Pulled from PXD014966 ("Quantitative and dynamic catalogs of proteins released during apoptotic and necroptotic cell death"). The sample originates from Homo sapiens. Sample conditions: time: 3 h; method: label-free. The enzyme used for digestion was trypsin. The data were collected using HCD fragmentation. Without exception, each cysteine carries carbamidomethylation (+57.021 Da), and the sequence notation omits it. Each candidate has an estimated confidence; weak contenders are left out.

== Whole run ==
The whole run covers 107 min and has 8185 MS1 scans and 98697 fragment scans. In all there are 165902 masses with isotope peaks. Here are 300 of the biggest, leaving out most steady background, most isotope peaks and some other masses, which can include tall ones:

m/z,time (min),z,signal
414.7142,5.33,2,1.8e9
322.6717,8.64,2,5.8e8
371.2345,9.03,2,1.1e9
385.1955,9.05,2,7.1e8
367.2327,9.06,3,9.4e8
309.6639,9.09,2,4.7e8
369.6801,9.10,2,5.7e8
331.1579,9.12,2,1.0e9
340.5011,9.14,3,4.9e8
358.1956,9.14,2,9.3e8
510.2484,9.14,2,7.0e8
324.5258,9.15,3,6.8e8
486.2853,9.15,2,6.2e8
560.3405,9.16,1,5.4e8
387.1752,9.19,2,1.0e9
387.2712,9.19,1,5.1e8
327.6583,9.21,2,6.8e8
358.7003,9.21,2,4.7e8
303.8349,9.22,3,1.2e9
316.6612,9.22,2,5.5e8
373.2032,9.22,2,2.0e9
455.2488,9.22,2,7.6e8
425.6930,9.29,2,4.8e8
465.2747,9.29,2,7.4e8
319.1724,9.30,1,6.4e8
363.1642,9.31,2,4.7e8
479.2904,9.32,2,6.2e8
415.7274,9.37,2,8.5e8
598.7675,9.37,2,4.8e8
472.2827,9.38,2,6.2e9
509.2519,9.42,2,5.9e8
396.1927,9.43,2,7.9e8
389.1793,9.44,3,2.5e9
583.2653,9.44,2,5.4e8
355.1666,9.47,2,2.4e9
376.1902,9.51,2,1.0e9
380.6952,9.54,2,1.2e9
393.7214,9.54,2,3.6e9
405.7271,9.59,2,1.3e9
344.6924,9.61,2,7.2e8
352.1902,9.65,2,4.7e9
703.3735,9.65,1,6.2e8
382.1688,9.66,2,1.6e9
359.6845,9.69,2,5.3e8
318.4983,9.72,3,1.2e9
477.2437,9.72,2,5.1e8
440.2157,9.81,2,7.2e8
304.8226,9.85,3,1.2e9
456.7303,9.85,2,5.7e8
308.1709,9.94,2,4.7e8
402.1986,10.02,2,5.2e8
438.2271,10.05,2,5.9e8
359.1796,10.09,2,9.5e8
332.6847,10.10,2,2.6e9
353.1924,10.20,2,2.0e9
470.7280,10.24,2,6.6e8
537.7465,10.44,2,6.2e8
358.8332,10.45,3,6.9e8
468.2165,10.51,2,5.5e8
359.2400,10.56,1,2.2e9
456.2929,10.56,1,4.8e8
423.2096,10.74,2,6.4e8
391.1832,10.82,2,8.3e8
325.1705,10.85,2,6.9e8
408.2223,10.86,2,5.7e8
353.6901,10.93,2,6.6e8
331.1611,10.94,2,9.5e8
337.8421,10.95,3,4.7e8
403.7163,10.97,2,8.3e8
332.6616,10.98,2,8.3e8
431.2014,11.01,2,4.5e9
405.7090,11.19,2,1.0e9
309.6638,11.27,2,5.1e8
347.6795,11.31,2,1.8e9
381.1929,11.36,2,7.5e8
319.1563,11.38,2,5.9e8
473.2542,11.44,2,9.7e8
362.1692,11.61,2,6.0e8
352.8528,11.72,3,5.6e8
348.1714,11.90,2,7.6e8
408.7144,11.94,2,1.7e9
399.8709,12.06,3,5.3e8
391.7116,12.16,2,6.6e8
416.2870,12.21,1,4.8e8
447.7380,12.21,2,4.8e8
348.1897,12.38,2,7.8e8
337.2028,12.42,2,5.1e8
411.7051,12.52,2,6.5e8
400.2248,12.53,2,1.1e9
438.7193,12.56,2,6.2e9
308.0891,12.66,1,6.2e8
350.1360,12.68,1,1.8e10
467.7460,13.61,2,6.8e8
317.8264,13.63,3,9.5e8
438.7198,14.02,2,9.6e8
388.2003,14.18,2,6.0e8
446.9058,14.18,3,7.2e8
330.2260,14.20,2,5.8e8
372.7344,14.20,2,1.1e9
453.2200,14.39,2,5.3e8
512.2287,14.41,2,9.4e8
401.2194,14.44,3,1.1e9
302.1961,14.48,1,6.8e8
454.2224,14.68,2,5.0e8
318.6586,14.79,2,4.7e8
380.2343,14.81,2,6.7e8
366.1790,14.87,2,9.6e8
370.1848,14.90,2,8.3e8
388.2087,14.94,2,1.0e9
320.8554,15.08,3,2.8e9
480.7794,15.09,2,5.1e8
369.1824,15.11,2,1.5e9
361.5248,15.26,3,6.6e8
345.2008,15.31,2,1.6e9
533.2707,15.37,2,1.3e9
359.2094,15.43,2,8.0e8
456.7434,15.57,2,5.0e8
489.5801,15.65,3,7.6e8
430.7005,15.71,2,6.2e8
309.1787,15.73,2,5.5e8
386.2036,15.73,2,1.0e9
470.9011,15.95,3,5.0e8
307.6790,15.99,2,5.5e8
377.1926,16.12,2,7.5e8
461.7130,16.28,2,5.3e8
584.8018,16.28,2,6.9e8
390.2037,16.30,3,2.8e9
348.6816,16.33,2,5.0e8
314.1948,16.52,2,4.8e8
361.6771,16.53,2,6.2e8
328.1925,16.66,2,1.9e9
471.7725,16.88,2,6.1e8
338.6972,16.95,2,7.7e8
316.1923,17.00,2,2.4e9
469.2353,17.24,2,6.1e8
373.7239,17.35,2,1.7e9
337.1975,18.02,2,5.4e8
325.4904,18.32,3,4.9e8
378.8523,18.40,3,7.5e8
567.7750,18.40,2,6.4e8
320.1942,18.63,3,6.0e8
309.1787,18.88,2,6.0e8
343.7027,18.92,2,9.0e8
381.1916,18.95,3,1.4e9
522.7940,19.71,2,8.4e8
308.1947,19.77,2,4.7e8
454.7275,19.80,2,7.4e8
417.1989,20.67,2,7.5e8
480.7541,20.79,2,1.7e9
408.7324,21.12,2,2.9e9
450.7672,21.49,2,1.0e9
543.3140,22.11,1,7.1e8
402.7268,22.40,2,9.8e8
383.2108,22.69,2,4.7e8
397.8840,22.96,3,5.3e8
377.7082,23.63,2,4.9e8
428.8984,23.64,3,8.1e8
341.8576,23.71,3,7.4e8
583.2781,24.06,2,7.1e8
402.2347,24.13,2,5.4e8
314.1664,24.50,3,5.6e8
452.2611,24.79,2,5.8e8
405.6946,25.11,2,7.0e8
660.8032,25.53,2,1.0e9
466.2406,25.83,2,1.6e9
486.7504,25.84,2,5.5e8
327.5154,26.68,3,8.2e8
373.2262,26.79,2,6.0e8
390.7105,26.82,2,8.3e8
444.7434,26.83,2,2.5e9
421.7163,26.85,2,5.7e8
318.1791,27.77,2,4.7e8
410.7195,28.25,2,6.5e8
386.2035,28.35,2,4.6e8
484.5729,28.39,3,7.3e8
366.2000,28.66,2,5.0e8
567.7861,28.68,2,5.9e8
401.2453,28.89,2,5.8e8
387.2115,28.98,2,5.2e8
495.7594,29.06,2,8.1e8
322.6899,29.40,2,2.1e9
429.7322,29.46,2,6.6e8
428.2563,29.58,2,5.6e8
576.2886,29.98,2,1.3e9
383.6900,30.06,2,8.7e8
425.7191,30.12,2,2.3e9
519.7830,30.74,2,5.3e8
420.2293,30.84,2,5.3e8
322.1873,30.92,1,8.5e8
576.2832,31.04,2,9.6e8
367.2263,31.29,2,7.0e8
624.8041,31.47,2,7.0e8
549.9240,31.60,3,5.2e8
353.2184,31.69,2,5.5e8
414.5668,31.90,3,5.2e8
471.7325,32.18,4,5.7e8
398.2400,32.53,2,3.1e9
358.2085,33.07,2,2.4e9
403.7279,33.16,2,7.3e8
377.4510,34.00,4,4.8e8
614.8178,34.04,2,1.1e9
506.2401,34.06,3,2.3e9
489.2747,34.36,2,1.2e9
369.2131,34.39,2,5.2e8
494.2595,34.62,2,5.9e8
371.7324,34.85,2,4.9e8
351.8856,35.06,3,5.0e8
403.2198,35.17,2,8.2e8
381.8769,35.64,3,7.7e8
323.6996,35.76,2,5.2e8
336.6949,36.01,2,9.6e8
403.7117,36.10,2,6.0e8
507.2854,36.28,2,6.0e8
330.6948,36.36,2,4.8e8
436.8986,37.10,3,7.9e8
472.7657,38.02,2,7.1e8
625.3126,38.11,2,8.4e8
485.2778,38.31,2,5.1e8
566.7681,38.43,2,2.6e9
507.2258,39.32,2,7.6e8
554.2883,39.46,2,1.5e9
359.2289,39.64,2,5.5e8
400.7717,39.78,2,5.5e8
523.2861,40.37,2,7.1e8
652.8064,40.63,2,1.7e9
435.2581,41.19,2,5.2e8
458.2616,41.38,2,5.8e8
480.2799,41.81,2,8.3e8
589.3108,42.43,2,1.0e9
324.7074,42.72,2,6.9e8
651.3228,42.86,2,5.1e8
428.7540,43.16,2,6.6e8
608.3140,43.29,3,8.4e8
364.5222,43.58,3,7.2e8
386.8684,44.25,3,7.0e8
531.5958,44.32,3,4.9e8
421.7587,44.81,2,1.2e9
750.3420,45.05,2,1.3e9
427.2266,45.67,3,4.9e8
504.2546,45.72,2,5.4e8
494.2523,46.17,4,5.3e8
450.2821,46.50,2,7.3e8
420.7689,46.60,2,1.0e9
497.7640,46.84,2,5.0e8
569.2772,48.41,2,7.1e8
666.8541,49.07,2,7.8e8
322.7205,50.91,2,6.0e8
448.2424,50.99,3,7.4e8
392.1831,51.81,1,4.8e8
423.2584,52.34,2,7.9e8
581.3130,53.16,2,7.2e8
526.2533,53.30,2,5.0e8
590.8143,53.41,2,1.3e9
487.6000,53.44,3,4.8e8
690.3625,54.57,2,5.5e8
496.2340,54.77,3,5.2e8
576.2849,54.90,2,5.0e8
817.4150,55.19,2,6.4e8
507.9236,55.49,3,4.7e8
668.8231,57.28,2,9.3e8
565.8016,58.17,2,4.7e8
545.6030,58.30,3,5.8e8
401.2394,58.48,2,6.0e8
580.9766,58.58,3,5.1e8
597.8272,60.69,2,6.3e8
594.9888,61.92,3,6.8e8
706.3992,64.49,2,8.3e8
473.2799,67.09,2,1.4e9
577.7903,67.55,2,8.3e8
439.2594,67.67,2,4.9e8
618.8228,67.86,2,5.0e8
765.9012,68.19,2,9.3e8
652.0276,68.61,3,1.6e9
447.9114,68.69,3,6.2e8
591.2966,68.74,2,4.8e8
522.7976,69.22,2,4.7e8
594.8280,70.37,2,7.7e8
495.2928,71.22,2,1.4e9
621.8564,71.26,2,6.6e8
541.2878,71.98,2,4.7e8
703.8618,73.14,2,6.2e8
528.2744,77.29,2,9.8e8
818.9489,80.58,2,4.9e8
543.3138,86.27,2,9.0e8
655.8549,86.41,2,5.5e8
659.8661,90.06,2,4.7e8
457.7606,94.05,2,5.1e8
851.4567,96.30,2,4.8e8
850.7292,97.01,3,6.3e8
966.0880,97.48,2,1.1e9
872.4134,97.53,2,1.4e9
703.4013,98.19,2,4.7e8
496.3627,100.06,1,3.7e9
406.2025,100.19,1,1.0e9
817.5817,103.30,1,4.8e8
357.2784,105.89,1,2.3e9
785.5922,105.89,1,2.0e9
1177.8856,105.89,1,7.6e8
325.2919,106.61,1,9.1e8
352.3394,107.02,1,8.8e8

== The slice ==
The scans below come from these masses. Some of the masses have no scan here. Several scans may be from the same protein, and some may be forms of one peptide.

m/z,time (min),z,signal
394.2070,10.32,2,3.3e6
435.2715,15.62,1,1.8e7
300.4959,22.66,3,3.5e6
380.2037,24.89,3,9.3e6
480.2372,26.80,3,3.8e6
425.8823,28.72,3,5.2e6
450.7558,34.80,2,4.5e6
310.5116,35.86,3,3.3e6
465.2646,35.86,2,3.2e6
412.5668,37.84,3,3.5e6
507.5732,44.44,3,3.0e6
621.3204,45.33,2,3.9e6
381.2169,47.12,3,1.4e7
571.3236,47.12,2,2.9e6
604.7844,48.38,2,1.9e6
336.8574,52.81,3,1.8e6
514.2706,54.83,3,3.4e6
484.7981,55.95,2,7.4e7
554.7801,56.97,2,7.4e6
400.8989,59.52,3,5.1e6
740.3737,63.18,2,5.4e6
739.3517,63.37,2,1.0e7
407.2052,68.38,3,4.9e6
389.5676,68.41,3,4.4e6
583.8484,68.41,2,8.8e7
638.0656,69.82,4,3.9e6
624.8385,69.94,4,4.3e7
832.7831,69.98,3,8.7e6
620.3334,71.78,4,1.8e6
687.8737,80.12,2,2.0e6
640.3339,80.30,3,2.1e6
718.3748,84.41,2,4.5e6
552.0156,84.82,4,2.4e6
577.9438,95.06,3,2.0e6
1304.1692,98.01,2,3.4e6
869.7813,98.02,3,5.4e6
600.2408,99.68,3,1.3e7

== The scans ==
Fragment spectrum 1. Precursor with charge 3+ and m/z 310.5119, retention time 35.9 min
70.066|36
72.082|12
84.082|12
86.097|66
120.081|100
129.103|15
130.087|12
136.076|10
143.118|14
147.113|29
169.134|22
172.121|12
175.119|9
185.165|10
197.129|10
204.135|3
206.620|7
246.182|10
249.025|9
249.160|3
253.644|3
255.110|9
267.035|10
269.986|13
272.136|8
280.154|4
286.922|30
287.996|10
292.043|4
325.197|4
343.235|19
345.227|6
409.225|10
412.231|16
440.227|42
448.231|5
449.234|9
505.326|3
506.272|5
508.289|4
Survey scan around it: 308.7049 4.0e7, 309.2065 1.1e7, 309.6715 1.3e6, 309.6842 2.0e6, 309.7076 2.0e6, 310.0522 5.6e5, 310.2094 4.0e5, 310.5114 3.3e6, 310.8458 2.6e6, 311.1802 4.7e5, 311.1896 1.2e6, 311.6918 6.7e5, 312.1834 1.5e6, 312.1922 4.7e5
Assignment: DRPAFPVK
Match probability: 99%
Next best: -
Source protein: Chromatin assembly factor 1 subunit A (CHAF1A, Q13111)
What each peak is: 70.066: imm P, 72.082: imm V, 84.082: imm K-NH3, 120.081: imm F, 129.103: y1-H2O, 130.087: y1-NH3, 147.113: y1, 169.134: internal PV-CO, 172.121: y3++, 197.129: internal PV, 246.182: y2, 255.110: b2-NH3, 272.136: b2, 325.197: internal RPA, 343.235: y3, 412.231: a4, 440.227: b4

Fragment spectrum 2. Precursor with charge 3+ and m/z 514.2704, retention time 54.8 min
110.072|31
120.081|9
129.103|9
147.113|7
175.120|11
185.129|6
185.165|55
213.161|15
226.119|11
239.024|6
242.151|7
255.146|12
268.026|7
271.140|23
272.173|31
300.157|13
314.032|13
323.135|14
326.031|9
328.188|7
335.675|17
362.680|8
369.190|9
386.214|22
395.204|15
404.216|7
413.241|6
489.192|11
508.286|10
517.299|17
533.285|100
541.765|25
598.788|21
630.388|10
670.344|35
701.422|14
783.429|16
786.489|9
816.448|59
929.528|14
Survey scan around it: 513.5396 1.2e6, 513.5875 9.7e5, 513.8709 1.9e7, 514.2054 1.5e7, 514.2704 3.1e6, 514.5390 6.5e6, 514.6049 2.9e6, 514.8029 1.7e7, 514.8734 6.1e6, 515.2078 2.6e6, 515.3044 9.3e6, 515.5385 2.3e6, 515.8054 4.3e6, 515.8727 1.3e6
Assignment: HSGLLQSAQEELTK
Match probability: 60%
Next best: -
Source protein: Kinesin-like protein KIF15 (KIF15, Q9NS87), if the peptide is right
What each peak is: 110.072: imm H, 129.103: y1-H2O, 147.113: y1, 395.204: b4, 508.286: b5

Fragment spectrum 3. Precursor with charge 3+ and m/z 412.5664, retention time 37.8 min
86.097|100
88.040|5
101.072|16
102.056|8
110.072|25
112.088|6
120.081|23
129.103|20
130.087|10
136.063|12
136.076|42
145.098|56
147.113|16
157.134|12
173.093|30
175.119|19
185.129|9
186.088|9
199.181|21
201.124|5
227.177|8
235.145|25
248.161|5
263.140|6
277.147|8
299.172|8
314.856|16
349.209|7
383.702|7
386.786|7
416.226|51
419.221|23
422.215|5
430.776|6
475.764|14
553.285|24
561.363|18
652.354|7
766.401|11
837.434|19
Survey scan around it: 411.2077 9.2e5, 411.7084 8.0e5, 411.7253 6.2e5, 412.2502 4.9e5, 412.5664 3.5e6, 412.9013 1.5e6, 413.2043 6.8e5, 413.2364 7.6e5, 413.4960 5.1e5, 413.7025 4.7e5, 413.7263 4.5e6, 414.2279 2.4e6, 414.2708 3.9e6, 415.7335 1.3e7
Assignment: TAIIANVHPGSR
Match probability: 99%
Next best: -
Source protein: Kinesin-like protein KIF15 (KIF15, Q9NS87)
What each peak is: 86.097: imm L/I, 110.072: imm H, 112.088: imm R-NH3, 145.098: a2, 157.134: internal AI-CO, 173.093: b2, 175.119: y1, 185.129: internal AI, 186.088: internal AN, 199.181: internal II-CO, 227.177: internal II, 277.147: y5++, 299.172: internal IAN, 383.702: y7++, 416.226: y4, 419.221: y8++, 422.215: internal ANVH, 475.764: y9++, 553.285: y5, 652.354: y6, 766.401: y7, 837.434: y8

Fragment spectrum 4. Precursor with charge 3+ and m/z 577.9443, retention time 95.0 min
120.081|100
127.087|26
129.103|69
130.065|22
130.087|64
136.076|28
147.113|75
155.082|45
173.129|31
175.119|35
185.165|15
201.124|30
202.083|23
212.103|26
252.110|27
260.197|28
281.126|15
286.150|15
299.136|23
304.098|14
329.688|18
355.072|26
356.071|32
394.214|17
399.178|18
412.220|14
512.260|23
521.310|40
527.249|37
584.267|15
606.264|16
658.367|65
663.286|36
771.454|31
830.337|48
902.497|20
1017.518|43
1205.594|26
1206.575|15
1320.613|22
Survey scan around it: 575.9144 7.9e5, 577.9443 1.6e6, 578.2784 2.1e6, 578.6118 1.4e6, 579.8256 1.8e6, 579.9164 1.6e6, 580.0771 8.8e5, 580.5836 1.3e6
Assignment: PGGSLDGMDMLHNFLK
Match probability: 99%
Next best: -
Source protein: Neurolysin, mitochondrial (NLN, Q9BYT8)
What each peak is: 120.081: imm F, 127.087: a2, 129.103: y1-H2O, 130.087: y1-NH3, 147.113: y1, 155.082: b2, 173.129: internal SL-CO, 201.124: internal SL, 202.083: internal GGS, 212.103: b3, 252.110: internal HN, 260.197: y2, 281.126: b4-H2O, 299.136: b4, 304.098: internal DGM, 329.688: y5++, 394.214: b5-H2O, 399.178: internal HNF, 412.220: b5, 512.260: internal LHNF, 521.310: y4, 527.249: b6, 584.267: b7, 606.264: b12++, 658.367: y5, 663.286: b13++, 771.454: y6, 830.337: b9, 902.497: y7, 1017.518: y8, 1205.594: y10, 1320.613: y11

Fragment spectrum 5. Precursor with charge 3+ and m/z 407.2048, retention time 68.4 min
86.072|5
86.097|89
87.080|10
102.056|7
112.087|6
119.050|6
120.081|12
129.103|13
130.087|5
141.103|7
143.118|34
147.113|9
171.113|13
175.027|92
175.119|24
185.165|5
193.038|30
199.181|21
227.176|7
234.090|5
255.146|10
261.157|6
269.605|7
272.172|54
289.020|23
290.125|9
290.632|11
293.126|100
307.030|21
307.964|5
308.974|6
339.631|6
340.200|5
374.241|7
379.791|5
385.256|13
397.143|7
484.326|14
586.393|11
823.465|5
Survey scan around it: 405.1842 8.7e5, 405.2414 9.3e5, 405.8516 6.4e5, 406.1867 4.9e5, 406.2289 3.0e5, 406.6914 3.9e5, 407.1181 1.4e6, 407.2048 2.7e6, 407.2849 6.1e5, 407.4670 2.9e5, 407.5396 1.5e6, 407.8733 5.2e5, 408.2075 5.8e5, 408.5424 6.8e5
Assignment: AVAQALEVIPR with an iron(III) ion in place of three protons (+52.911 Da); the site is not settled
Match probability: 90%
Next best: -
Source protein: T-complex protein 1 subunit gamma (CCT3, P49368)
What each peak is: 86.097: imm L/I, 112.087: imm R-NH3, 143.118: a2, 171.113: b2, 175.119: y1, 255.146: y2-NH3, 272.172: y2, 385.256: y3, 484.326: y4

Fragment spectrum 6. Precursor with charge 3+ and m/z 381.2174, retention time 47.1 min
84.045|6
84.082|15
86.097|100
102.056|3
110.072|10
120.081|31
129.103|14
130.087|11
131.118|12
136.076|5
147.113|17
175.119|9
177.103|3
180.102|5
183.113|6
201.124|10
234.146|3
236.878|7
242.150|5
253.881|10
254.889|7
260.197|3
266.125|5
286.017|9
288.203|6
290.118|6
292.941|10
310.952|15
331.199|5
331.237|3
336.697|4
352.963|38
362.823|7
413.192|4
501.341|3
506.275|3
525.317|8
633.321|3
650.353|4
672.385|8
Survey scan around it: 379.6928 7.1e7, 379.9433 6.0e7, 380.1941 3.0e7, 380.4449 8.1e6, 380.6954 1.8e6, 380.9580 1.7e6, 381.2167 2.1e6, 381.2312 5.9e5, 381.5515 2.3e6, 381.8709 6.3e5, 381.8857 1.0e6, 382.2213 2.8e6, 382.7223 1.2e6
Assignment: LQEVFGHAIK
Match probability: 99%
Next best: -
Source protein: Arginine--tRNA ligase, cytoplasmic (RARS1, P54136)
What each peak is: 84.045: imm E-H2O, 84.082: imm K-NH3, 86.097: imm L/I, 102.056: imm E, 110.072: imm H, 120.081: imm F, 129.103: y1-H2O, 130.087: y1-NH3, 147.113: y1, 242.150: b2, 260.197: y2, 266.125: internal GHA, 331.237: y3, 336.697: y6++, 413.192: internal FGHA, 506.275: y9-NH3++, 525.317: y5, 672.385: y6

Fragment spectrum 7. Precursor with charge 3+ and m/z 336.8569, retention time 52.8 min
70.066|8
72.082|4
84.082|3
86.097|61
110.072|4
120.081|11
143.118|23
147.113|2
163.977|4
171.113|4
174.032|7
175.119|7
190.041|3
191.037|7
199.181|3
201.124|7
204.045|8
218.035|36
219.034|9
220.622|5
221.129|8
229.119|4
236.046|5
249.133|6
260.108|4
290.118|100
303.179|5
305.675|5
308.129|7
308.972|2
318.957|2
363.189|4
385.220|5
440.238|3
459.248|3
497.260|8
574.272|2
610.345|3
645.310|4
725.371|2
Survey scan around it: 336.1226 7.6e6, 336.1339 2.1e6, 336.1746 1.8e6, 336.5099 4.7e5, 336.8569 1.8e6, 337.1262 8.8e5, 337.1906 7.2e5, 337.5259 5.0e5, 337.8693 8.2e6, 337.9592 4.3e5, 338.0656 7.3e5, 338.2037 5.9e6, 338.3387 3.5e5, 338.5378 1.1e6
Assignment: GLLDLGHAGR
Match probability: 99%
Next best: -
Source protein: Germinal-center associated nuclear protein (MCM3AP, O60318)
What each peak is: 86.097: imm L/I, 110.072: imm H, 143.118: a2, 171.113: b2, 175.119: y1, 220.622: y4++, 249.133: y5++, 303.179: y3, 305.675: y6++, 363.189: y7++, 440.238: y4, 497.260: y5, 610.345: y6, 725.371: y7

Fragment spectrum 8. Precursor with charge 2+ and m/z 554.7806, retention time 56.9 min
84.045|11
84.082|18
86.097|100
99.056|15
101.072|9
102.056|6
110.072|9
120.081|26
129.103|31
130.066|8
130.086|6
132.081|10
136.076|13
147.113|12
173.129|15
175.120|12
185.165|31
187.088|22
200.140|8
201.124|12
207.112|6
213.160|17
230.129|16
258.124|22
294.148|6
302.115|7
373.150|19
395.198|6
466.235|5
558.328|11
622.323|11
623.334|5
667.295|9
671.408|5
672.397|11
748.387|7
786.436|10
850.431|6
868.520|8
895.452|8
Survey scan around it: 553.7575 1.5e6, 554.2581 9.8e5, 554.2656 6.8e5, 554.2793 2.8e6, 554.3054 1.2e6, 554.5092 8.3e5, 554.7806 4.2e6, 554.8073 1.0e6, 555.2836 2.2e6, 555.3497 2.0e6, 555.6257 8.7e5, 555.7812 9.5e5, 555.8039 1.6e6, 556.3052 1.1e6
Assignment: AWDIGVATM[Oxidation]K picked at isotope +1
Match probability: 90%
Next best: -
Source protein: Peptidyl-prolyl cis-trans isomerase FKBP5 (FKBP5, Q13451)
What each peak is: 84.082: imm K-NH3, 86.097: imm L/I, 129.103: y1-H2O, 130.086: y1-NH3, 147.113: y1, 230.129: a2, 258.124: b2, 294.148: y2, 373.150: b3, 395.198: y3, 466.235: y4, 558.328: y6-CH4SO, 622.323: y6, 671.408: y7-CH4SO, 786.436: y8-CH4SO, 850.431: y8

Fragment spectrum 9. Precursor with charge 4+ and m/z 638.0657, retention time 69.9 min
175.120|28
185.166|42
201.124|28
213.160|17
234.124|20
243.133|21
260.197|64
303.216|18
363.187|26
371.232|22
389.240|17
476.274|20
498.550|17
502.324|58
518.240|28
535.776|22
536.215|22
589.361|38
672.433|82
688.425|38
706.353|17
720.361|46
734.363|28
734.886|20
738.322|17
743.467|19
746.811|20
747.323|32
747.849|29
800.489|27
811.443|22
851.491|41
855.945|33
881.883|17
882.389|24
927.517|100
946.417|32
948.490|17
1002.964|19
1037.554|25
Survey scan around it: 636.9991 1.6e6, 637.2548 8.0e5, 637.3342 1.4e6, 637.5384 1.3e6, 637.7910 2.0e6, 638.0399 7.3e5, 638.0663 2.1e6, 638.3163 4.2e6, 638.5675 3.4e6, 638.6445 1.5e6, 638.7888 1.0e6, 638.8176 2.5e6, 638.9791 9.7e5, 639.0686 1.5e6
Assignment: IVSRPEELREDDVGTGAGLLEIK plus an iron(III) ion in place of three protons (+52.911 Da), site not determined
Match probability: 40%
Next best: -
Source protein: T-complex protein 1 subunit gamma (CCT3, P49368), if the peptide is right
What each peak is: 185.166: a2, 213.160: b2, 260.197: y2, 371.232: y3-H2O, 389.240: y3, 502.324: y4, 672.433: y6, 743.467: y7, 746.811: b12++, 800.489: y8

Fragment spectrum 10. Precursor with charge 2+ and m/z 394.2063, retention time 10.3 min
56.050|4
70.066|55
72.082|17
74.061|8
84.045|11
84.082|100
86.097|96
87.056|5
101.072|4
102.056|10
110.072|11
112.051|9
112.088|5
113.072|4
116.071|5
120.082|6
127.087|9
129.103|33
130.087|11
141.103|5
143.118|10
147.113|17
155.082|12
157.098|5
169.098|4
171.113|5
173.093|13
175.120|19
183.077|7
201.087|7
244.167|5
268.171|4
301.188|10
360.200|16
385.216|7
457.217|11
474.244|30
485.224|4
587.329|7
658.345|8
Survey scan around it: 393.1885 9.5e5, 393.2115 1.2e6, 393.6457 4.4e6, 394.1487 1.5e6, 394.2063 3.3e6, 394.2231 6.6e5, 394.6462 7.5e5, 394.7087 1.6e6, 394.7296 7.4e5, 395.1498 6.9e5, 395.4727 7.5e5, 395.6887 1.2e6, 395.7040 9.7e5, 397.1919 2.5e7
Assignment: EAINGQR
Match probability: 95%
Next best: -
Source protein: Chromatin assembly factor 1 subunit A (CHAF1A, Q13111)
What each peak is: 84.045: imm E-H2O, 86.097: imm L/I, 87.056: imm N, 101.072: imm Q, 102.056: a1, 112.088: imm R-NH3, 173.093: a2, 175.120: y1, 183.077: b2-H2O, 201.087: b2, 360.200: y3, 457.217: y4-NH3, 474.244: y4, 587.329: y5

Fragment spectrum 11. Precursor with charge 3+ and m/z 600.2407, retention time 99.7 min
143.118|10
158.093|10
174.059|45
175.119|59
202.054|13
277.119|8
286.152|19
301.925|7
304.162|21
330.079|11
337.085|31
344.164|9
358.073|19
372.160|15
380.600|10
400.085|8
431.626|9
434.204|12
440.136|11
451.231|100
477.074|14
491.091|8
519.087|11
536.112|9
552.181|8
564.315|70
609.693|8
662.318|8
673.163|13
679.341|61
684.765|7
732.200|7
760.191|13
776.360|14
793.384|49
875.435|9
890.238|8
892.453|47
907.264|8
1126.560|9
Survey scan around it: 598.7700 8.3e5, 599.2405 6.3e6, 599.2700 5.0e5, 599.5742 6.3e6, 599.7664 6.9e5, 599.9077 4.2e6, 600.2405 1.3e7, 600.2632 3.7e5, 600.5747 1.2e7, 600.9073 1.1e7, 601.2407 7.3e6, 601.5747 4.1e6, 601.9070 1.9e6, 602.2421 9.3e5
Assignment: FDIEMSMRGDIFER and an iron(III) ion in place of three protons (+52.911 Da), position not fixed by the fragments
Match probability: 40%
Next best: -
Source protein: Neurolysin, mitochondrial (NLN, Q9BYT8), if the peptide is right
What each peak is: 158.093: y1-NH3, 175.119: y1, 277.119: internal FE, 286.152: y2-H2O, 304.162: y2, 434.204: y3-NH3, 451.231: y3, 552.181: b9-NH3++, 564.315: y4, 609.693: b10-NH3++, 662.318: y5-NH3, 679.341: y5, 875.435: y7-NH3

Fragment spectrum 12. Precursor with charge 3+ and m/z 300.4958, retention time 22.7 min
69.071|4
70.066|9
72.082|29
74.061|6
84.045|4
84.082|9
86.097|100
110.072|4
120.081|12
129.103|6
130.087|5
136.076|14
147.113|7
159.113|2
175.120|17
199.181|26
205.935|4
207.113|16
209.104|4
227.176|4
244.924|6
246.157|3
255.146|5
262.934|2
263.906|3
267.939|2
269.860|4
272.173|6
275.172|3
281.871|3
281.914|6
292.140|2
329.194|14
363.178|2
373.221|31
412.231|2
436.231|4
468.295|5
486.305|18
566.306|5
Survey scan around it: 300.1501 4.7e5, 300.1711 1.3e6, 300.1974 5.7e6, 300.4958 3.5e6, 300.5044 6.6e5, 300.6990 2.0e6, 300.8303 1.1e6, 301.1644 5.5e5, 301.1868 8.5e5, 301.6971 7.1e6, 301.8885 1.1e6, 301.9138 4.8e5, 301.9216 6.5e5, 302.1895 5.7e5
Assignment: TPRGPSER
Match probability: 65%
Next best: -
Source protein: Spermatogenesis-associated protein 31H1 (SPATA31H1, Q68DN1), if the peptide is right
What each peak is: 70.066: imm P, 74.061: a1, 84.045: imm E-H2O, 175.120: y1, 255.146: b5++, 363.178: b7++, 412.231: b4

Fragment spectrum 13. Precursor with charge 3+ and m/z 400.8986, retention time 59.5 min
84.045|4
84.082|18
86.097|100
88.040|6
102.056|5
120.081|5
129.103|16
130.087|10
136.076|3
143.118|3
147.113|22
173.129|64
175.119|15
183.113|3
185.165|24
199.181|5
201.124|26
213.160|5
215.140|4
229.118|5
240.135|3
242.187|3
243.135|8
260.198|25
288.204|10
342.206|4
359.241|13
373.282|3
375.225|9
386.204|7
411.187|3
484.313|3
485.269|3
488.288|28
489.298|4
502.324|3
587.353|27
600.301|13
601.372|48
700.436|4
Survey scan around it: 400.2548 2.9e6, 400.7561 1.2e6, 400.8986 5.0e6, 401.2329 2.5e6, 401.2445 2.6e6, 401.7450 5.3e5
Assignment: KQEVDILDLK
Match probability: 99%
Next best: -
Source protein: Kinesin-like protein KIF15 (KIF15, Q9NS87)
What each peak is: 84.045: imm E-H2O, 84.082: imm K-NH3, 86.097: imm L/I, 88.040: imm D, 102.056: imm E, 129.103: y1-H2O, 130.087: y1-NH3, 147.113: y1, 240.135: b2-NH3, 242.187: y2-H2O, 260.198: y2, 375.225: y3, 386.204: b3, 485.269: b4, 600.301: b5

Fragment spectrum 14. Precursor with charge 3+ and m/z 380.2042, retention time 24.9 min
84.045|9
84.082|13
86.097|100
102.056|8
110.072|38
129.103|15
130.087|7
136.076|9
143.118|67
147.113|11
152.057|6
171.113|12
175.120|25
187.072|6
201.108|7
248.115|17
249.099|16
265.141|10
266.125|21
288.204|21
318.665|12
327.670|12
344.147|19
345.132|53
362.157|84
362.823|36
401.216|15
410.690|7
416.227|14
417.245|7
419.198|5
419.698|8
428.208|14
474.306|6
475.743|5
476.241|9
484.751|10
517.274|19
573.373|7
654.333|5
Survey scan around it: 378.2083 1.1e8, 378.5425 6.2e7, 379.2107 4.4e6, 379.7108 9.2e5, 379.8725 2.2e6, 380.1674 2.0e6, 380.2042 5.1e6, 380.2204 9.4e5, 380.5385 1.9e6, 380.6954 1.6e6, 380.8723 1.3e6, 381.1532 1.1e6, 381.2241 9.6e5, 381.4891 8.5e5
Assignment: GLLSNHTGSPR
Match probability: 99%
Next best: -
Source protein: Chromatin assembly factor 1 subunit A (CHAF1A, Q13111)
What each peak is: 86.097: imm L/I, 110.072: imm H, 143.118: a2, 171.113: b2, 175.120: y1, 318.665: y6-H2O++, 327.670: y6++, 416.227: y4, 419.698: y8-NH3++, 428.208: y8++, 475.743: y9-H2O++, 476.241: y9-NH3++, 484.751: y9++, 517.274: y5, 654.333: y6

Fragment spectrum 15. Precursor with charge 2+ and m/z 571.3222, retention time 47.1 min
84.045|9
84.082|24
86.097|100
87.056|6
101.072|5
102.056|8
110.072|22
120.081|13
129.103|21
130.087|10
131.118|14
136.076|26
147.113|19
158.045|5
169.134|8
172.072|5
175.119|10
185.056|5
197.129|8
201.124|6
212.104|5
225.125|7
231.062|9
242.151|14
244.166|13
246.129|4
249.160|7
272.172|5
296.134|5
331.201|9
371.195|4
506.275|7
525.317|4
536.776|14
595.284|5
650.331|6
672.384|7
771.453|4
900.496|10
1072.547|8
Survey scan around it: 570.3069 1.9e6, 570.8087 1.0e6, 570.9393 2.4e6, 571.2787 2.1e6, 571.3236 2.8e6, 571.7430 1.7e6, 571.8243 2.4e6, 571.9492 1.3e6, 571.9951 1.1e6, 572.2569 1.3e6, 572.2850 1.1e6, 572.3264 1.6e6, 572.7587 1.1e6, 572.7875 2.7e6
The same neutral mass as scan 6, in a different charge state and at about the same time. The peaks in common include scan 6's b2, y1, y5 and y6.
Assignment: LQEVFGHAIK
Match probability: 99%
Next best: -
Source protein: Arginine--tRNA ligase, cytoplasmic (RARS1, P54136)
What each peak is: 84.045: imm E-H2O, 84.082: imm K-NH3, 86.097: imm L/I, 101.072: imm Q, 102.056: imm E, 110.072: imm H, 120.081: imm F, 129.103: y1-H2O, 130.087: y1-NH3, 147.113: y1, 225.125: b2-NH3, 242.151: b2, 371.195: b3, 525.317: y5, 672.384: y6, 771.453: y7, 900.496: y8

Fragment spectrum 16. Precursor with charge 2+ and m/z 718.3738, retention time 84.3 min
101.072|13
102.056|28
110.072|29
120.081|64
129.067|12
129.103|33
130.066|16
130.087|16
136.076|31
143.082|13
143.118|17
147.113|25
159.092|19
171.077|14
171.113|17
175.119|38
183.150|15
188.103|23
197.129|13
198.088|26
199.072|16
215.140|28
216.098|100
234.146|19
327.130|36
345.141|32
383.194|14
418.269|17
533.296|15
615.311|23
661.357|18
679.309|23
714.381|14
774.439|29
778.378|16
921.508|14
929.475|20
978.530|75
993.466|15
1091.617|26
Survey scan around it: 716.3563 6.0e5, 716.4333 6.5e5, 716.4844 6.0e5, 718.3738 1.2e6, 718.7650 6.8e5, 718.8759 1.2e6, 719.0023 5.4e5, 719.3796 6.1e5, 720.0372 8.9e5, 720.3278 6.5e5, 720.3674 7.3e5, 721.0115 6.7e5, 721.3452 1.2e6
Assignment: NTEIGFLQDALSK
Match probability: 99%
Next best: -
Source protein: Aspartate--tRNA ligase, mitochondrial (DARS2, Q6PI48)
What each peak is: 101.072: imm Q, 102.056: imm E, 120.081: imm F, 129.103: y1-H2O, 130.087: y1-NH3, 143.118: internal IG-CO, 147.113: y1, 171.113: internal IG, 188.103: a2, 198.088: b2-H2O, 199.072: b2-NH3, 216.098: b2, 234.146: y2, 327.130: b3-H2O, 345.141: b3, 418.269: y4, 533.296: y5, 661.357: y6, 774.439: y7, 921.508: y8, 978.530: y9, 1091.617: y10

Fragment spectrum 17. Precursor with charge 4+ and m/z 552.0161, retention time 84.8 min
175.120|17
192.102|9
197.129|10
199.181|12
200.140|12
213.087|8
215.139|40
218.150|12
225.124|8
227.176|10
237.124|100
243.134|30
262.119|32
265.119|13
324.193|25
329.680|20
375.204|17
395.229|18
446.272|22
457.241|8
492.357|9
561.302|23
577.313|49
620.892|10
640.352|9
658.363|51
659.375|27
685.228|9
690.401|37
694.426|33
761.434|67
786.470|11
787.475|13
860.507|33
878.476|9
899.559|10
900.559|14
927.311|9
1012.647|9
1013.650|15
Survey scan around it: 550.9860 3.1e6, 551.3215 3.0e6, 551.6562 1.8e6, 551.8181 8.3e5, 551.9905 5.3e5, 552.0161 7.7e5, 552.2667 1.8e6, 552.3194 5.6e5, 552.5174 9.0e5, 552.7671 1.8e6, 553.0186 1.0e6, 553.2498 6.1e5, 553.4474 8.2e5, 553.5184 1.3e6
Assignment: AAYPDLENPPLLVTPSQQAK with an iron(III) ion in place of three protons (+52.911 Da) (unlocalised)
Match probability: 40%
Next best: -
Source protein: Arginine--tRNA ligase, cytoplasmic (RARS1, P54136), if the peptide is right
What each peak is: 200.140: y2-H2O, 218.150: y2, 329.680: y6++, 457.241: y4-NH3, 561.302: y5, 640.352: y6-H2O, 658.363: y6, 927.311: b8

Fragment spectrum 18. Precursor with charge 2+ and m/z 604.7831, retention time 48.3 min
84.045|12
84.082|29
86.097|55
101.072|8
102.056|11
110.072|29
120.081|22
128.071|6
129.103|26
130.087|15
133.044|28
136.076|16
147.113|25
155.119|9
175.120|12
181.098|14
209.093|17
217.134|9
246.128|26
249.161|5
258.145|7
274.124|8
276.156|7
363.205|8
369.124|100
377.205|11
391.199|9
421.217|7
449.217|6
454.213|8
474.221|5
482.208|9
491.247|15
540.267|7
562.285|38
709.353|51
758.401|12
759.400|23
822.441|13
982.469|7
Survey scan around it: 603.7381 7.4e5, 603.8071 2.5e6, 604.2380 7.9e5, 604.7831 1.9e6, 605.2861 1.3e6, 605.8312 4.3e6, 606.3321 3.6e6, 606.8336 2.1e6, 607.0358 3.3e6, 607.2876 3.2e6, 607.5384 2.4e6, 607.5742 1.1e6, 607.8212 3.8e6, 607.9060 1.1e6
Assignment: EPCLFANTEK
Match probability: 99%
Next best: -
Source protein: Kinesin-like protein KIF15 (KIF15, Q9NS87)
What each peak is: 84.045: imm E-H2O, 84.082: imm K-NH3, 86.097: imm L/I, 102.056: a1, 120.081: imm F, 129.103: y1-H2O, 130.087: y1-NH3, 133.044: imm C(cam), 147.113: y1, 209.093: b2-H2O, 246.128: internal CL-CO, 258.145: y2-H2O, 274.124: internal CL, 276.156: y2, 369.124: b3-H2O, 377.205: y3, 474.221: y4-NH3, 482.208: b4-H2O, 491.247: y4, 540.267: y9++, 562.285: y5, 709.353: y6, 822.441: y7, 982.469: y8

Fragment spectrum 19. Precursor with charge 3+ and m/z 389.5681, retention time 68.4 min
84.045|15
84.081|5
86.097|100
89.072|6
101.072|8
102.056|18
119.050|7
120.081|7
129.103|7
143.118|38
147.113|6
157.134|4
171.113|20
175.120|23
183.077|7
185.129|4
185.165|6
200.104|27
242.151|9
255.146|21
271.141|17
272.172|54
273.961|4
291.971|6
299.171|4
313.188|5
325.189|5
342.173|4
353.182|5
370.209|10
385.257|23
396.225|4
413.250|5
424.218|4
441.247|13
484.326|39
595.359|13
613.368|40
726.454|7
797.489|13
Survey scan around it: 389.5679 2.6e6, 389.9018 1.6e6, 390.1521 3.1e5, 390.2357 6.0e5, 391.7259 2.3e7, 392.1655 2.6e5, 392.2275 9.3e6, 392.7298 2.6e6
Against scan 5, the neutral mass is about 52.91 Da lighter. Shared peaks include that scan's b2, y1, y2, y3 and y4.
Assignment: AVAQALEVIPR
Match probability: 99%
Next best: -
Source protein: T-complex protein 1 subunit gamma (CCT3, P49368)
What each peak is: 84.045: imm E-H2O, 86.097: imm L/I, 101.072: imm Q, 102.056: imm E, 143.118: a2, 157.134: internal AL-CO, 171.113: b2, 175.120: y1, 185.129: internal AL, 200.104: internal AQ, 242.151: b3, 255.146: y2-NH3, 271.141: internal AQA, 272.172: y2, 299.171: internal VAQ, 313.188: internal QAL, 353.182: b4-NH3, 370.209: b4, 385.257: y3, 413.250: a5, 424.218: b5-NH3, 441.247: b5, 484.326: y4, 595.359: y5-H2O, 613.368: y5, 726.454: y6, 797.489: y7

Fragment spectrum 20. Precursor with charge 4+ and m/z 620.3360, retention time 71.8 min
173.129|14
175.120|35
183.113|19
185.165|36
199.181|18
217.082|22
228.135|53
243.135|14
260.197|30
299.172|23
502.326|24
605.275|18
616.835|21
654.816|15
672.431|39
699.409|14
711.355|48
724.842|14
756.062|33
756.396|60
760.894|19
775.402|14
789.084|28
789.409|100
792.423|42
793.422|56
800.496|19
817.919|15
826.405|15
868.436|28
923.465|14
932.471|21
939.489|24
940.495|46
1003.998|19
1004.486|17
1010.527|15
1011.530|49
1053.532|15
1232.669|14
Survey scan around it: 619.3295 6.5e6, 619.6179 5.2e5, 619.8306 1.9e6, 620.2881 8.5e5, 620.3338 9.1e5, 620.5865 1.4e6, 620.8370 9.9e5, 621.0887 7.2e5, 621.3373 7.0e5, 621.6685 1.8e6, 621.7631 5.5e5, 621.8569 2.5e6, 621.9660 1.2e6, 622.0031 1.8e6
Assignment: IVSRPE[Dehydrated]ELREDDVGTGAGLLEIK
Match probability: 30%
Next best: IVSRPEE[Dehydrated]LREDDVGTGAGLLEIK (30%); IVS[Dehydrated]RPEELREDDVGTGAGLLEIK (20%)
Source protein: T-complex protein 1 subunit gamma (CCT3, P49368), if the peptide is right
What each peak is for the first candidate: 185.165: a2, 243.135: internal EL, 260.197: y2, 299.172: internal GAGL, 502.326: y4, 672.431: y6, 711.355: b12++, 756.062: y21+++, 756.396: y21+++ iso1, 760.894: b13++, 789.084: y22+++, 789.409: b14++, 793.422: b7, 800.496: y8, 868.436: b16++, 923.465: b18-H2O++, 932.471: b18++

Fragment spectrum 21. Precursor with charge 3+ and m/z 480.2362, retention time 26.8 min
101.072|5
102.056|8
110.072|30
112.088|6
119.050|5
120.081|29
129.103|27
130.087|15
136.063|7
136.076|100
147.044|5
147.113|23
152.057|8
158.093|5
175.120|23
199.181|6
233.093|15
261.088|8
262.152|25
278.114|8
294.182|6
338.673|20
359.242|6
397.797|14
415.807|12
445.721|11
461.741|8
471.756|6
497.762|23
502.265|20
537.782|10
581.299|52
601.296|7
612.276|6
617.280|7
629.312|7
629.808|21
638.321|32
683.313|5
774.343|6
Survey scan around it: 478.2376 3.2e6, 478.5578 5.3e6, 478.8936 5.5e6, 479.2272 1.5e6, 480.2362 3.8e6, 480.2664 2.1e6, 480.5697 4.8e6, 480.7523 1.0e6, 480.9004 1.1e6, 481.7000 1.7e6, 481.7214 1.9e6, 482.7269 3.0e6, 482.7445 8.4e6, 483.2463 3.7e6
Assignment: YNSALVDREESR
Match probability: 99%
Next best: -
Source protein: Kinesin-like protein KIF15 (KIF15, Q9NS87)
What each peak is: 102.056: imm E, 112.088: imm R-NH3, 136.076: imm Y, 158.093: y1-NH3, 175.120: y1, 261.088: b2-NH3, 262.152: y2, 278.114: b2, 338.673: y5++, 445.721: y7++, 502.265: y8++, 537.782: y9++, 581.299: y10++, 629.312: y11-H2O++, 629.808: y11-NH3++, 638.321: y11++, 774.343: y6-NH3

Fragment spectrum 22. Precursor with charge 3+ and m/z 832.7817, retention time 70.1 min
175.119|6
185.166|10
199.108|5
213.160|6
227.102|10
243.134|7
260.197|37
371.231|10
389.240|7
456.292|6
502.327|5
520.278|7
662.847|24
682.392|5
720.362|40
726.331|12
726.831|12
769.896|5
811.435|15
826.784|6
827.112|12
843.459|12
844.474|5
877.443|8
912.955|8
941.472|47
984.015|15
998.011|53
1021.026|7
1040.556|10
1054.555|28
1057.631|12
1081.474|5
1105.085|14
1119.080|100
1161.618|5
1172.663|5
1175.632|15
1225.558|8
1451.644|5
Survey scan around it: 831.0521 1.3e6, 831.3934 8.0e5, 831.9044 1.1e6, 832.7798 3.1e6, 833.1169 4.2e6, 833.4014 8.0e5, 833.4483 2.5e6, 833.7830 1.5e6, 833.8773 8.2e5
Assignment: IVSRPEELREDDVGTGAGLLEIK
Match probability: 99%
Next best: -
Source protein: T-complex protein 1 subunit gamma (CCT3, P49368)
What each peak is: 185.166: a2, 199.108: internal PE-CO, 213.160: b2, 227.102: internal PE, 243.134: internal EL, 260.197: y2, 371.231: y3-H2O, 389.240: y3, 456.292: b4, 502.327: y4, 662.847: b11++, 682.392: b6, 720.362: b12++, 769.896: b13++, 811.435: b7, 826.784: precursor-H2O+++, 827.112: precursor-NH3+++, 843.459: y16++, 877.443: b16++, 912.955: b17++, 941.472: b18++, 998.011: b19++, 1021.026: y19++, 1054.555: b20++, 1057.631: y11, 1119.080: b21++, 1172.663: y12, 1175.632: b22++

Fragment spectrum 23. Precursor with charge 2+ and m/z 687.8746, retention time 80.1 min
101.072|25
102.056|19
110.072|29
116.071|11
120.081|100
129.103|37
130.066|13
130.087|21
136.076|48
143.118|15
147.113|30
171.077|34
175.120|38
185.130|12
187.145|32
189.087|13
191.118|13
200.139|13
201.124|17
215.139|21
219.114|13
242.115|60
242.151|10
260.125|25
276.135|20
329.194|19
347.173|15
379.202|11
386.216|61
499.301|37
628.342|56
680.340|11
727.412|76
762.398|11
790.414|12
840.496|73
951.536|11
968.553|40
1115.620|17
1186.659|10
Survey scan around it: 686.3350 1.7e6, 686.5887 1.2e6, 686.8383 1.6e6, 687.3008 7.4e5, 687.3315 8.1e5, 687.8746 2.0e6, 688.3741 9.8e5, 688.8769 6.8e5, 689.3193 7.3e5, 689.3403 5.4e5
Assignment: STAFQLVELGPGR
Match probability: 99%
Next best: -
Source protein: Protein arginine methyltransferase NDUFAF7, mitochondrial (NDUFAF7, Q7L592)
What each peak is: 101.072: imm Q, 102.056: imm E, 120.081: imm F, 171.077: b2-H2O, 175.120: y1, 189.087: b2, 191.118: internal AF-CO, 219.114: internal AF, 242.115: b3-H2O, 242.151: internal QL, 260.125: b3, 276.135: internal FQ, 329.194: y3, 347.173: internal AFQ, 386.216: y4, 499.301: y5, 628.342: y6, 727.412: y7, 840.496: y8, 951.536: y9-NH3, 968.553: y9, 1115.620: y10, 1186.659: y11

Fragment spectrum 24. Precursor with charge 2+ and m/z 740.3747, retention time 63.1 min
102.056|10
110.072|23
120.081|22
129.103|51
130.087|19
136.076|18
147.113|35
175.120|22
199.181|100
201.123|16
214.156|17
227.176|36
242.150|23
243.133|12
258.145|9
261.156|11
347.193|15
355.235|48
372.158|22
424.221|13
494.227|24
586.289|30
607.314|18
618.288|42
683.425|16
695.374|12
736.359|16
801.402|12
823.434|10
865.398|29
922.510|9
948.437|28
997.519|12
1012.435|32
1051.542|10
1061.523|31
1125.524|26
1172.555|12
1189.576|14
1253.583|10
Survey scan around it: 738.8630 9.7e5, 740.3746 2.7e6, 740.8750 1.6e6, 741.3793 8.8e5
Assignment: ADLEEVQSALYNK
Match probability: 90%
Next best: -
Source protein: Kinesin-like protein KIF15 (KIF15, Q9NS87)
What each peak is: 102.056: imm E, 129.103: y1-H2O, 130.087: y1-NH3, 136.076: imm Y, 147.113: y1, 261.156: y2, 424.221: y3, 695.374: y6, 823.434: y7, 922.510: y8, 1051.542: y9

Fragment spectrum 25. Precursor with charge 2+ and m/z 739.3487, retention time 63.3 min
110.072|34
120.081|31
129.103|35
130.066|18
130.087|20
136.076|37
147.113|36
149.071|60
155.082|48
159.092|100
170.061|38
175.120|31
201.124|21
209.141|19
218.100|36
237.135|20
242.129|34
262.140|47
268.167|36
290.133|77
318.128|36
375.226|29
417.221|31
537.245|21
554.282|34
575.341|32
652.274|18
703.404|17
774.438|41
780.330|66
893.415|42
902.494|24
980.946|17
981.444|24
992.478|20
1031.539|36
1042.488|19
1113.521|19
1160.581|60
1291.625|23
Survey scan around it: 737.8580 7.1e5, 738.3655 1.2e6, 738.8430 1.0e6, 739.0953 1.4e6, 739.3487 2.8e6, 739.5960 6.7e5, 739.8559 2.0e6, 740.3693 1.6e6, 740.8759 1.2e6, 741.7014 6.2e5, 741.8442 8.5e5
Assignment: WMEEQAQSLIDK
Match probability: 90%
Next best: -
Source protein: U1 small nuclear ribonucleoprotein C (SNRPC, P09234)
What each peak is: 129.103: y1-H2O, 130.087: y1-NH3, 147.113: y1, 159.092: imm W, 201.124: internal SL, 262.140: y2, 290.133: a2, 318.128: b2, 375.226: y3, 575.341: y5, 703.404: y6, 774.438: y7, 902.494: y8, 1031.539: y9, 1160.581: y10, 1291.625: y11

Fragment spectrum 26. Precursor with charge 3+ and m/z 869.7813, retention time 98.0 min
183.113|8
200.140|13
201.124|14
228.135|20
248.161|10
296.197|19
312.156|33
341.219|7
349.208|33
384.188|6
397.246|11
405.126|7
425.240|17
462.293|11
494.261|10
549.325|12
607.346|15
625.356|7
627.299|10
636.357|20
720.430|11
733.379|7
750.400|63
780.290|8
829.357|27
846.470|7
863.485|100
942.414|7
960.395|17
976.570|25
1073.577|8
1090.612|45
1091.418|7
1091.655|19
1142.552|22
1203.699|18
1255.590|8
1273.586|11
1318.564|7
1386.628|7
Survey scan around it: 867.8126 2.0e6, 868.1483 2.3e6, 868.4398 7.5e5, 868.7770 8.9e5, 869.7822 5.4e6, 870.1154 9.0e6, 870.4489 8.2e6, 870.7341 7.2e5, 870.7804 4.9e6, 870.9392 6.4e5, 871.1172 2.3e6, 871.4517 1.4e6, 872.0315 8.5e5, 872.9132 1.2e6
Assignment: ISIPVDISDSDMMLNIINSSITTK
Match probability: 99%
Next best: -
Source protein: T-complex protein 1 subunit gamma (CCT3, P49368)
What each peak is: 183.113: b2-H2O, 200.140: internal LN-CO, 201.124: b2, 228.135: internal LN, 248.161: y2, 296.197: b3-H2O, 312.156: internal PVD, 341.219: internal LNI, 349.208: y3, 397.246: internal SIPV, 405.126: internal SDSD, 425.240: internal IPVD, 462.293: y4, 549.325: y5, 607.346: b6-H2O, 625.356: b6, 627.299: internal PVDISD, 636.357: y6, 720.430: b7-H2O, 750.400: y7, 863.485: y8, 976.570: y9, 1073.577: y10-NH3, 1090.612: y10, 1142.552: b11, 1203.699: y11, 1255.590: b12-H2O, 1386.628: b13-H2O

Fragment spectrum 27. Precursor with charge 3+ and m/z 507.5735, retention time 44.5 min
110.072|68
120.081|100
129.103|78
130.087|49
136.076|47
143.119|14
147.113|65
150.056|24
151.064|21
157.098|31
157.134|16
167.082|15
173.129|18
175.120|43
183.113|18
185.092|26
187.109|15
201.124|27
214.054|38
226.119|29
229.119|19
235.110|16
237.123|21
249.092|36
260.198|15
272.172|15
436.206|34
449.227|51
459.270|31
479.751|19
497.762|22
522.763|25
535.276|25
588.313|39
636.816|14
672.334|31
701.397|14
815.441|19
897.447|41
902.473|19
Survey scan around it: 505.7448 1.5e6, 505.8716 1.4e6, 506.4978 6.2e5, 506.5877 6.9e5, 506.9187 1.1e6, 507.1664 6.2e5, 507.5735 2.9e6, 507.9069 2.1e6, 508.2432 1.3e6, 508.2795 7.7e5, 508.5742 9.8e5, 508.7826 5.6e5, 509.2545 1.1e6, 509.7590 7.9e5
Assignment: TM[Oxidation]LDFPQHVSSDK
Match probability: 99%
Next best: -
Source protein: Neurolysin, mitochondrial (NLN, Q9BYT8)
What each peak is: 110.072: imm H, 120.081: imm F, 129.103: y1-H2O, 130.087: y1-NH3, 147.113: y1, 185.092: b2-CH4SO, 187.109: internal VS, 201.124: internal LD-CO, 226.119: internal PQ, 229.119: internal LD, 249.092: b2, 436.206: y4, 449.227: y8++, 522.763: y9++, 535.276: y5, 636.816: y11++, 672.334: y6, 897.447: y8

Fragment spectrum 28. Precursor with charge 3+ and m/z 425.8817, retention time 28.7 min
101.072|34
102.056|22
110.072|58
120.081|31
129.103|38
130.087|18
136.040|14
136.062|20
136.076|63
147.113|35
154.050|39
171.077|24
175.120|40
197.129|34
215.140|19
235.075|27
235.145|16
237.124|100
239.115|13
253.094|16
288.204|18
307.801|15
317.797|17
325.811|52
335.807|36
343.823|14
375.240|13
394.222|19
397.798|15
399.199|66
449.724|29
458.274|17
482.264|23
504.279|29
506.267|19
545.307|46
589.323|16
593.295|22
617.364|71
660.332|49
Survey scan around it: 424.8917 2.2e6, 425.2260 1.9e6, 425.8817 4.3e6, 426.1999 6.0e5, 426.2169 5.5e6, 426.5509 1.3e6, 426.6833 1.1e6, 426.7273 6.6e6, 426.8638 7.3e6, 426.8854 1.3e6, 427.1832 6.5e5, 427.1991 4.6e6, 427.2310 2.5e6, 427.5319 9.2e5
Assignment: TYLTHDSPSVR
Match probability: 99%
Next best: -
Source protein: U1 small nuclear ribonucleoprotein C (SNRPC, P09234)
What each peak is: 110.072: imm H, 136.076: imm Y, 175.120: y1, 237.124: a2, 399.199: y7++, 449.724: y8++, 458.274: y4, 506.267: y9++, 545.307: y5, 660.332: y6

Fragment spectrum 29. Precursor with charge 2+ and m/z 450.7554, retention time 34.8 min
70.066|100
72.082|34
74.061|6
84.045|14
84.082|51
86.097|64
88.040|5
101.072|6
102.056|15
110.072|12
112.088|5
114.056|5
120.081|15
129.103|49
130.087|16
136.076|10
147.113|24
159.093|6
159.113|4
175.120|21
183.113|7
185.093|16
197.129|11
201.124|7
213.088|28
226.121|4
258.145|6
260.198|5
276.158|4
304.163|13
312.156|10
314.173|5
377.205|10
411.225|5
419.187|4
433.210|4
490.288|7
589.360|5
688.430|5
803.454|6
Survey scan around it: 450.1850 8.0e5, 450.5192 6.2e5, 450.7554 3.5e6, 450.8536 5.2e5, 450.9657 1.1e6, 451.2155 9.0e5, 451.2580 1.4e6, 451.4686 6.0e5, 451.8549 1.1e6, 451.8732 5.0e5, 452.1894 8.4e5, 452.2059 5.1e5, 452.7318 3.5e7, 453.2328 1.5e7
Assignment: PDVVITEK
Match probability: 99%
Next best: -
Source protein: T-complex protein 1 subunit gamma (CCT3, P49368)
What each peak is: 70.066: imm P, 72.082: imm V, 74.061: imm T, 84.045: imm E-H2O, 84.082: imm K-NH3, 86.097: imm L/I, 88.040: imm D, 102.056: imm E, 129.103: y1-H2O, 130.087: y1-NH3, 147.113: y1, 185.093: a2, 213.088: b2, 258.145: y2-H2O, 276.158: y2, 312.156: b3, 314.173: internal DVV, 377.205: y3, 411.225: b4, 490.288: y4, 589.360: y5, 688.430: y6, 803.454: y7

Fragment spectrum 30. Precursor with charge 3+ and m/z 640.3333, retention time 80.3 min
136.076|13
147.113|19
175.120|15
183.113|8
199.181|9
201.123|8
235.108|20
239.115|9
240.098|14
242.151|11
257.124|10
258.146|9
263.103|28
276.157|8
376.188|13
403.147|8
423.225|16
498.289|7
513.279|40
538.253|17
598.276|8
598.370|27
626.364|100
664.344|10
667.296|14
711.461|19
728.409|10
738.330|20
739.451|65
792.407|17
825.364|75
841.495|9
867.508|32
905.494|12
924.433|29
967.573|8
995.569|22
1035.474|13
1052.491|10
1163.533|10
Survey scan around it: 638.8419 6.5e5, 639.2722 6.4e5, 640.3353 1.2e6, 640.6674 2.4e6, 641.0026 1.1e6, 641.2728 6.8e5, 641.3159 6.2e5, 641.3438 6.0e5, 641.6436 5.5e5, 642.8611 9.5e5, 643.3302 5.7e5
Assignment: RLENLLQQVSAEDFEK
Match probability: 99%
Next best: -
Source protein: Dedicator of cytokinesis protein 8 (DOCK8, Q8NF50)
What each peak is: 147.113: y1, 235.108: internal DF-CO, 242.151: internal LQ, 257.124: internal QQ, 258.146: y2-H2O, 263.103: internal DF, 276.157: y2, 403.147: internal SAED, 423.225: y3, 498.289: b8++, 513.279: b4, 538.253: y4, 598.370: a5, 626.364: b5, 667.296: y5, 738.330: y6, 739.451: b6, 825.364: y7, 867.508: b7, 924.433: y8, 967.573: a8, 995.569: b8, 1035.474: y9-NH3, 1052.491: y9, 1163.533: y10-NH3

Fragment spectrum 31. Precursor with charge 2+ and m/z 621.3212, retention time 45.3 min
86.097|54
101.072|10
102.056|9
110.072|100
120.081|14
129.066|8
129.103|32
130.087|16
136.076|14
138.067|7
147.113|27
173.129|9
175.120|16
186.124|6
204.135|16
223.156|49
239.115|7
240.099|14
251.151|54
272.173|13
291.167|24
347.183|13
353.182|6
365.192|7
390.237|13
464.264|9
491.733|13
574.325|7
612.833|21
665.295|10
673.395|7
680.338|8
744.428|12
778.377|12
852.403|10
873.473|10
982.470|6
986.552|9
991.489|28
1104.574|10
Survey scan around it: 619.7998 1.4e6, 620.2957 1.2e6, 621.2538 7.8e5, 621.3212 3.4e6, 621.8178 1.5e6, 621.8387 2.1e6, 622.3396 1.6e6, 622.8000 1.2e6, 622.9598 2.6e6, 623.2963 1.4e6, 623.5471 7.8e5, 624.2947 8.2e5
Assignment: HLNVLCDVSGK
Match probability: 99%
Next best: -
Source protein: Dedicator of cytokinesis protein 8 (DOCK8, Q8NF50)
What each peak is: 86.097: imm L/I, 110.072: imm H, 129.103: y1-H2O, 130.087: y1-NH3, 147.113: y1, 186.124: y2-H2O, 204.135: y2, 223.156: a2, 251.151: b2, 291.167: y3, 347.183: b3-H2O, 365.192: b3, 390.237: y4, 464.264: b4, 665.295: y6, 778.377: y7, 852.403: b7, 991.489: y9, 1104.574: y10
Probably co-isolated: QQLEAVNEAIK, charge 2, m/z 621.84; its peaks: 574.325: y5, 744.428: y7, 873.473: y8, 986.552: y9

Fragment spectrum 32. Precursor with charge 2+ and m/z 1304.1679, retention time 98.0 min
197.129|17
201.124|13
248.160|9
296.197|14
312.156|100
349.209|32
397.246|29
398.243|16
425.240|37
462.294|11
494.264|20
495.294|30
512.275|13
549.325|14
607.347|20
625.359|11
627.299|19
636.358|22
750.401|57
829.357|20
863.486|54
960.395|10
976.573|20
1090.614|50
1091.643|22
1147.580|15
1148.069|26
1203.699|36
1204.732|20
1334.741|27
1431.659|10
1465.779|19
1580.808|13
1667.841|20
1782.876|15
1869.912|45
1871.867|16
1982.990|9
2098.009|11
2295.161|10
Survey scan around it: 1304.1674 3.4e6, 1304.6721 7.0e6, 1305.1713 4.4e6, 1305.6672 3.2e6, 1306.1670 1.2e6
The same neutral mass as scan 26, at another charge and at about the same time. The peaks in common include that scan's y4, y5, y6, y7, y8, y9, y10 and y11.
Assignment: ISIPVDISDSDMMLNIINSSITTK
Match probability: 99%
Next best: -
Source protein: T-complex protein 1 subunit gamma (CCT3, P49368)
What each peak is: 197.129: internal PV, 201.124: b2, 248.160: y2, 296.197: b3-H2O, 312.156: internal PVD, 349.209: y3, 397.246: internal SIPV, 425.240: internal IPVD, 462.294: y4, 512.275: internal PVDIS, 549.325: y5, 607.347: b6-H2O, 625.359: b6, 627.299: internal PVDISD, 636.358: y6, 750.401: y7, 863.486: y8, 976.573: y9, 1090.614: y10, 1147.580: y21++, 1203.699: y11, 1334.741: y12, 1465.779: y13, 1580.808: y14, 1667.841: y15, 1782.876: y16, 1869.912: y17, 1982.990: y18, 2098.009: y19

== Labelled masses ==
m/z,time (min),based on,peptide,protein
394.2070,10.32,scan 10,EAINGQR,CHAF1A
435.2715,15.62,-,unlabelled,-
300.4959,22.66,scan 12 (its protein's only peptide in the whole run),TPRGPSER (uncertain),"SPATA31H1, if the peptide is right (rests on one peptide)"
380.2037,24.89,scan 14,GLLSNHTGSPR,CHAF1A
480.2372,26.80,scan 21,YNSALVDREESR,KIF15
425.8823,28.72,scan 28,TYLTHDSPSVR,SNRPC
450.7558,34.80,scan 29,PDVVITEK,CCT3
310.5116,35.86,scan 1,DRPAFPVK,CHAF1A
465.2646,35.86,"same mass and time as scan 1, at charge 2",DRPAFPVK,CHAF1A
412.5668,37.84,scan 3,TAIIANVHPGSR,KIF15
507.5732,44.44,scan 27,TM[Oxidation]LDFPQHVSSDK,NLN
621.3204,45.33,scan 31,HLNVLCDVSGK,DOCK8
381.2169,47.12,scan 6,LQEVFGHAIK,RARS1
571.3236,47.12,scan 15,LQEVFGHAIK,RARS1
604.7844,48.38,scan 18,EPCLFANTEK,KIF15
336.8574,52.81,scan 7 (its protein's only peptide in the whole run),GLLDLGHAGR,MCM3AP (rests on one peptide)
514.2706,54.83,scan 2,HSGLLQSAQEELTK (uncertain),"KIF15, if the peptide is right"
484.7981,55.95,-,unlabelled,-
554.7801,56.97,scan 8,AWDIGVATM[Oxidation]K picked at isotope +1,FKBP5
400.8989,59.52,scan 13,KQEVDILDLK,KIF15
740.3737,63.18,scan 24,ADLEEVQSALYNK,KIF15
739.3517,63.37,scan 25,WMEEQAQSLIDK,SNRPC
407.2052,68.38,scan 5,"AVAQALEVIPR and an iron(III) ion in place of three protons (+52.911 Da), position not fixed by the fragments",CCT3
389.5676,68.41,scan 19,AVAQALEVIPR,CCT3
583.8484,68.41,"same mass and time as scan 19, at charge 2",AVAQALEVIPR,CCT3
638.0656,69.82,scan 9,IVSRPEELREDDVGTGAGLLEIK with an iron(III) ion in place of three protons (+52.911 Da); the site is not settled (only a guess),"CCT3, if the peptide is right"
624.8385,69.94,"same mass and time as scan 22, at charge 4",IVSRPEELREDDVGTGAGLLEIK,CCT3
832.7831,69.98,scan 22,IVSRPEELREDDVGTGAGLLEIK,CCT3
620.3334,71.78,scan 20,IVSRPE[Dehydrated]ELREDDVGTGAGLLEIK (only a guess),"CCT3, if the peptide is right"
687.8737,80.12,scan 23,STAFQLVELGPGR,NDUFAF7
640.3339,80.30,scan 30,RLENLLQQVSAEDFEK,DOCK8
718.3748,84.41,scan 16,NTEIGFLQDALSK,DARS2
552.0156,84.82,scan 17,"AAYPDLENPPLLVTPSQQAK, carrying an iron(III) ion in place of three protons (+52.911 Da) at an undetermined site (only a guess)","RARS1, if the peptide is right"
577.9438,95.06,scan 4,PGGSLDGMDMLHNFLK,NLN
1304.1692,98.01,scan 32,ISIPVDISDSDMMLNIINSSITTK,CCT3
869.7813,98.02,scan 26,ISIPVDISDSDMMLNIINSSITTK,CCT3
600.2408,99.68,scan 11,FDIEMSMRGDIFER with an iron(III) ion in place of three protons (+52.911 Da) (unlocalised) (only a guess),"NLN, if the peptide is right"

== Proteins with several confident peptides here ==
- Scans 1, 10 and 14: 3 peptides of Chromatin assembly factor 1 subunit A (CHAF1A, Q13111). These scans cover residues 23-30, 145-151 and 764-774 of its 956 residues.
- Scans 3, 13, 18, 21 and 24: 5 peptides of Kinesin-like protein KIF15 (KIF15, Q9NS87). These scans cover residues 334-345, 574-583, 1019-1030, 1035-1044 and 1268-1280 of its 1388 residues. Scan 2 may belong here too.
- Scans 4 and 27: 2 peptides of Neurolysin, mitochondrial (NLN, Q9BYT8). These scans cover residues 104-116 and 672-687 of its 704 residues. Scan 11 may belong here too.
- Scans 5, 19, 22, 26, 29 and 32: 4 peptides of T-complex protein 1 subunit gamma (CCT3, P49368). These scans cover residues 140-163, 287-294, 331-353 and 439-449 of its 545 residues. Scans 9 and 20 may belong here too.
- Scans 25 and 28: 2 peptides of U1 small nuclear ribonucleoprotein C (SNRPC, P09234). These scans cover residues 11-21 and 41-52 of its 159 residues.
- Scans 30 and 31: 2 peptides of Dedicator of cytokinesis protein 8 (DOCK8, Q8NF50). These scans cover residues 181-191 and 209-224 of its 2099 residues.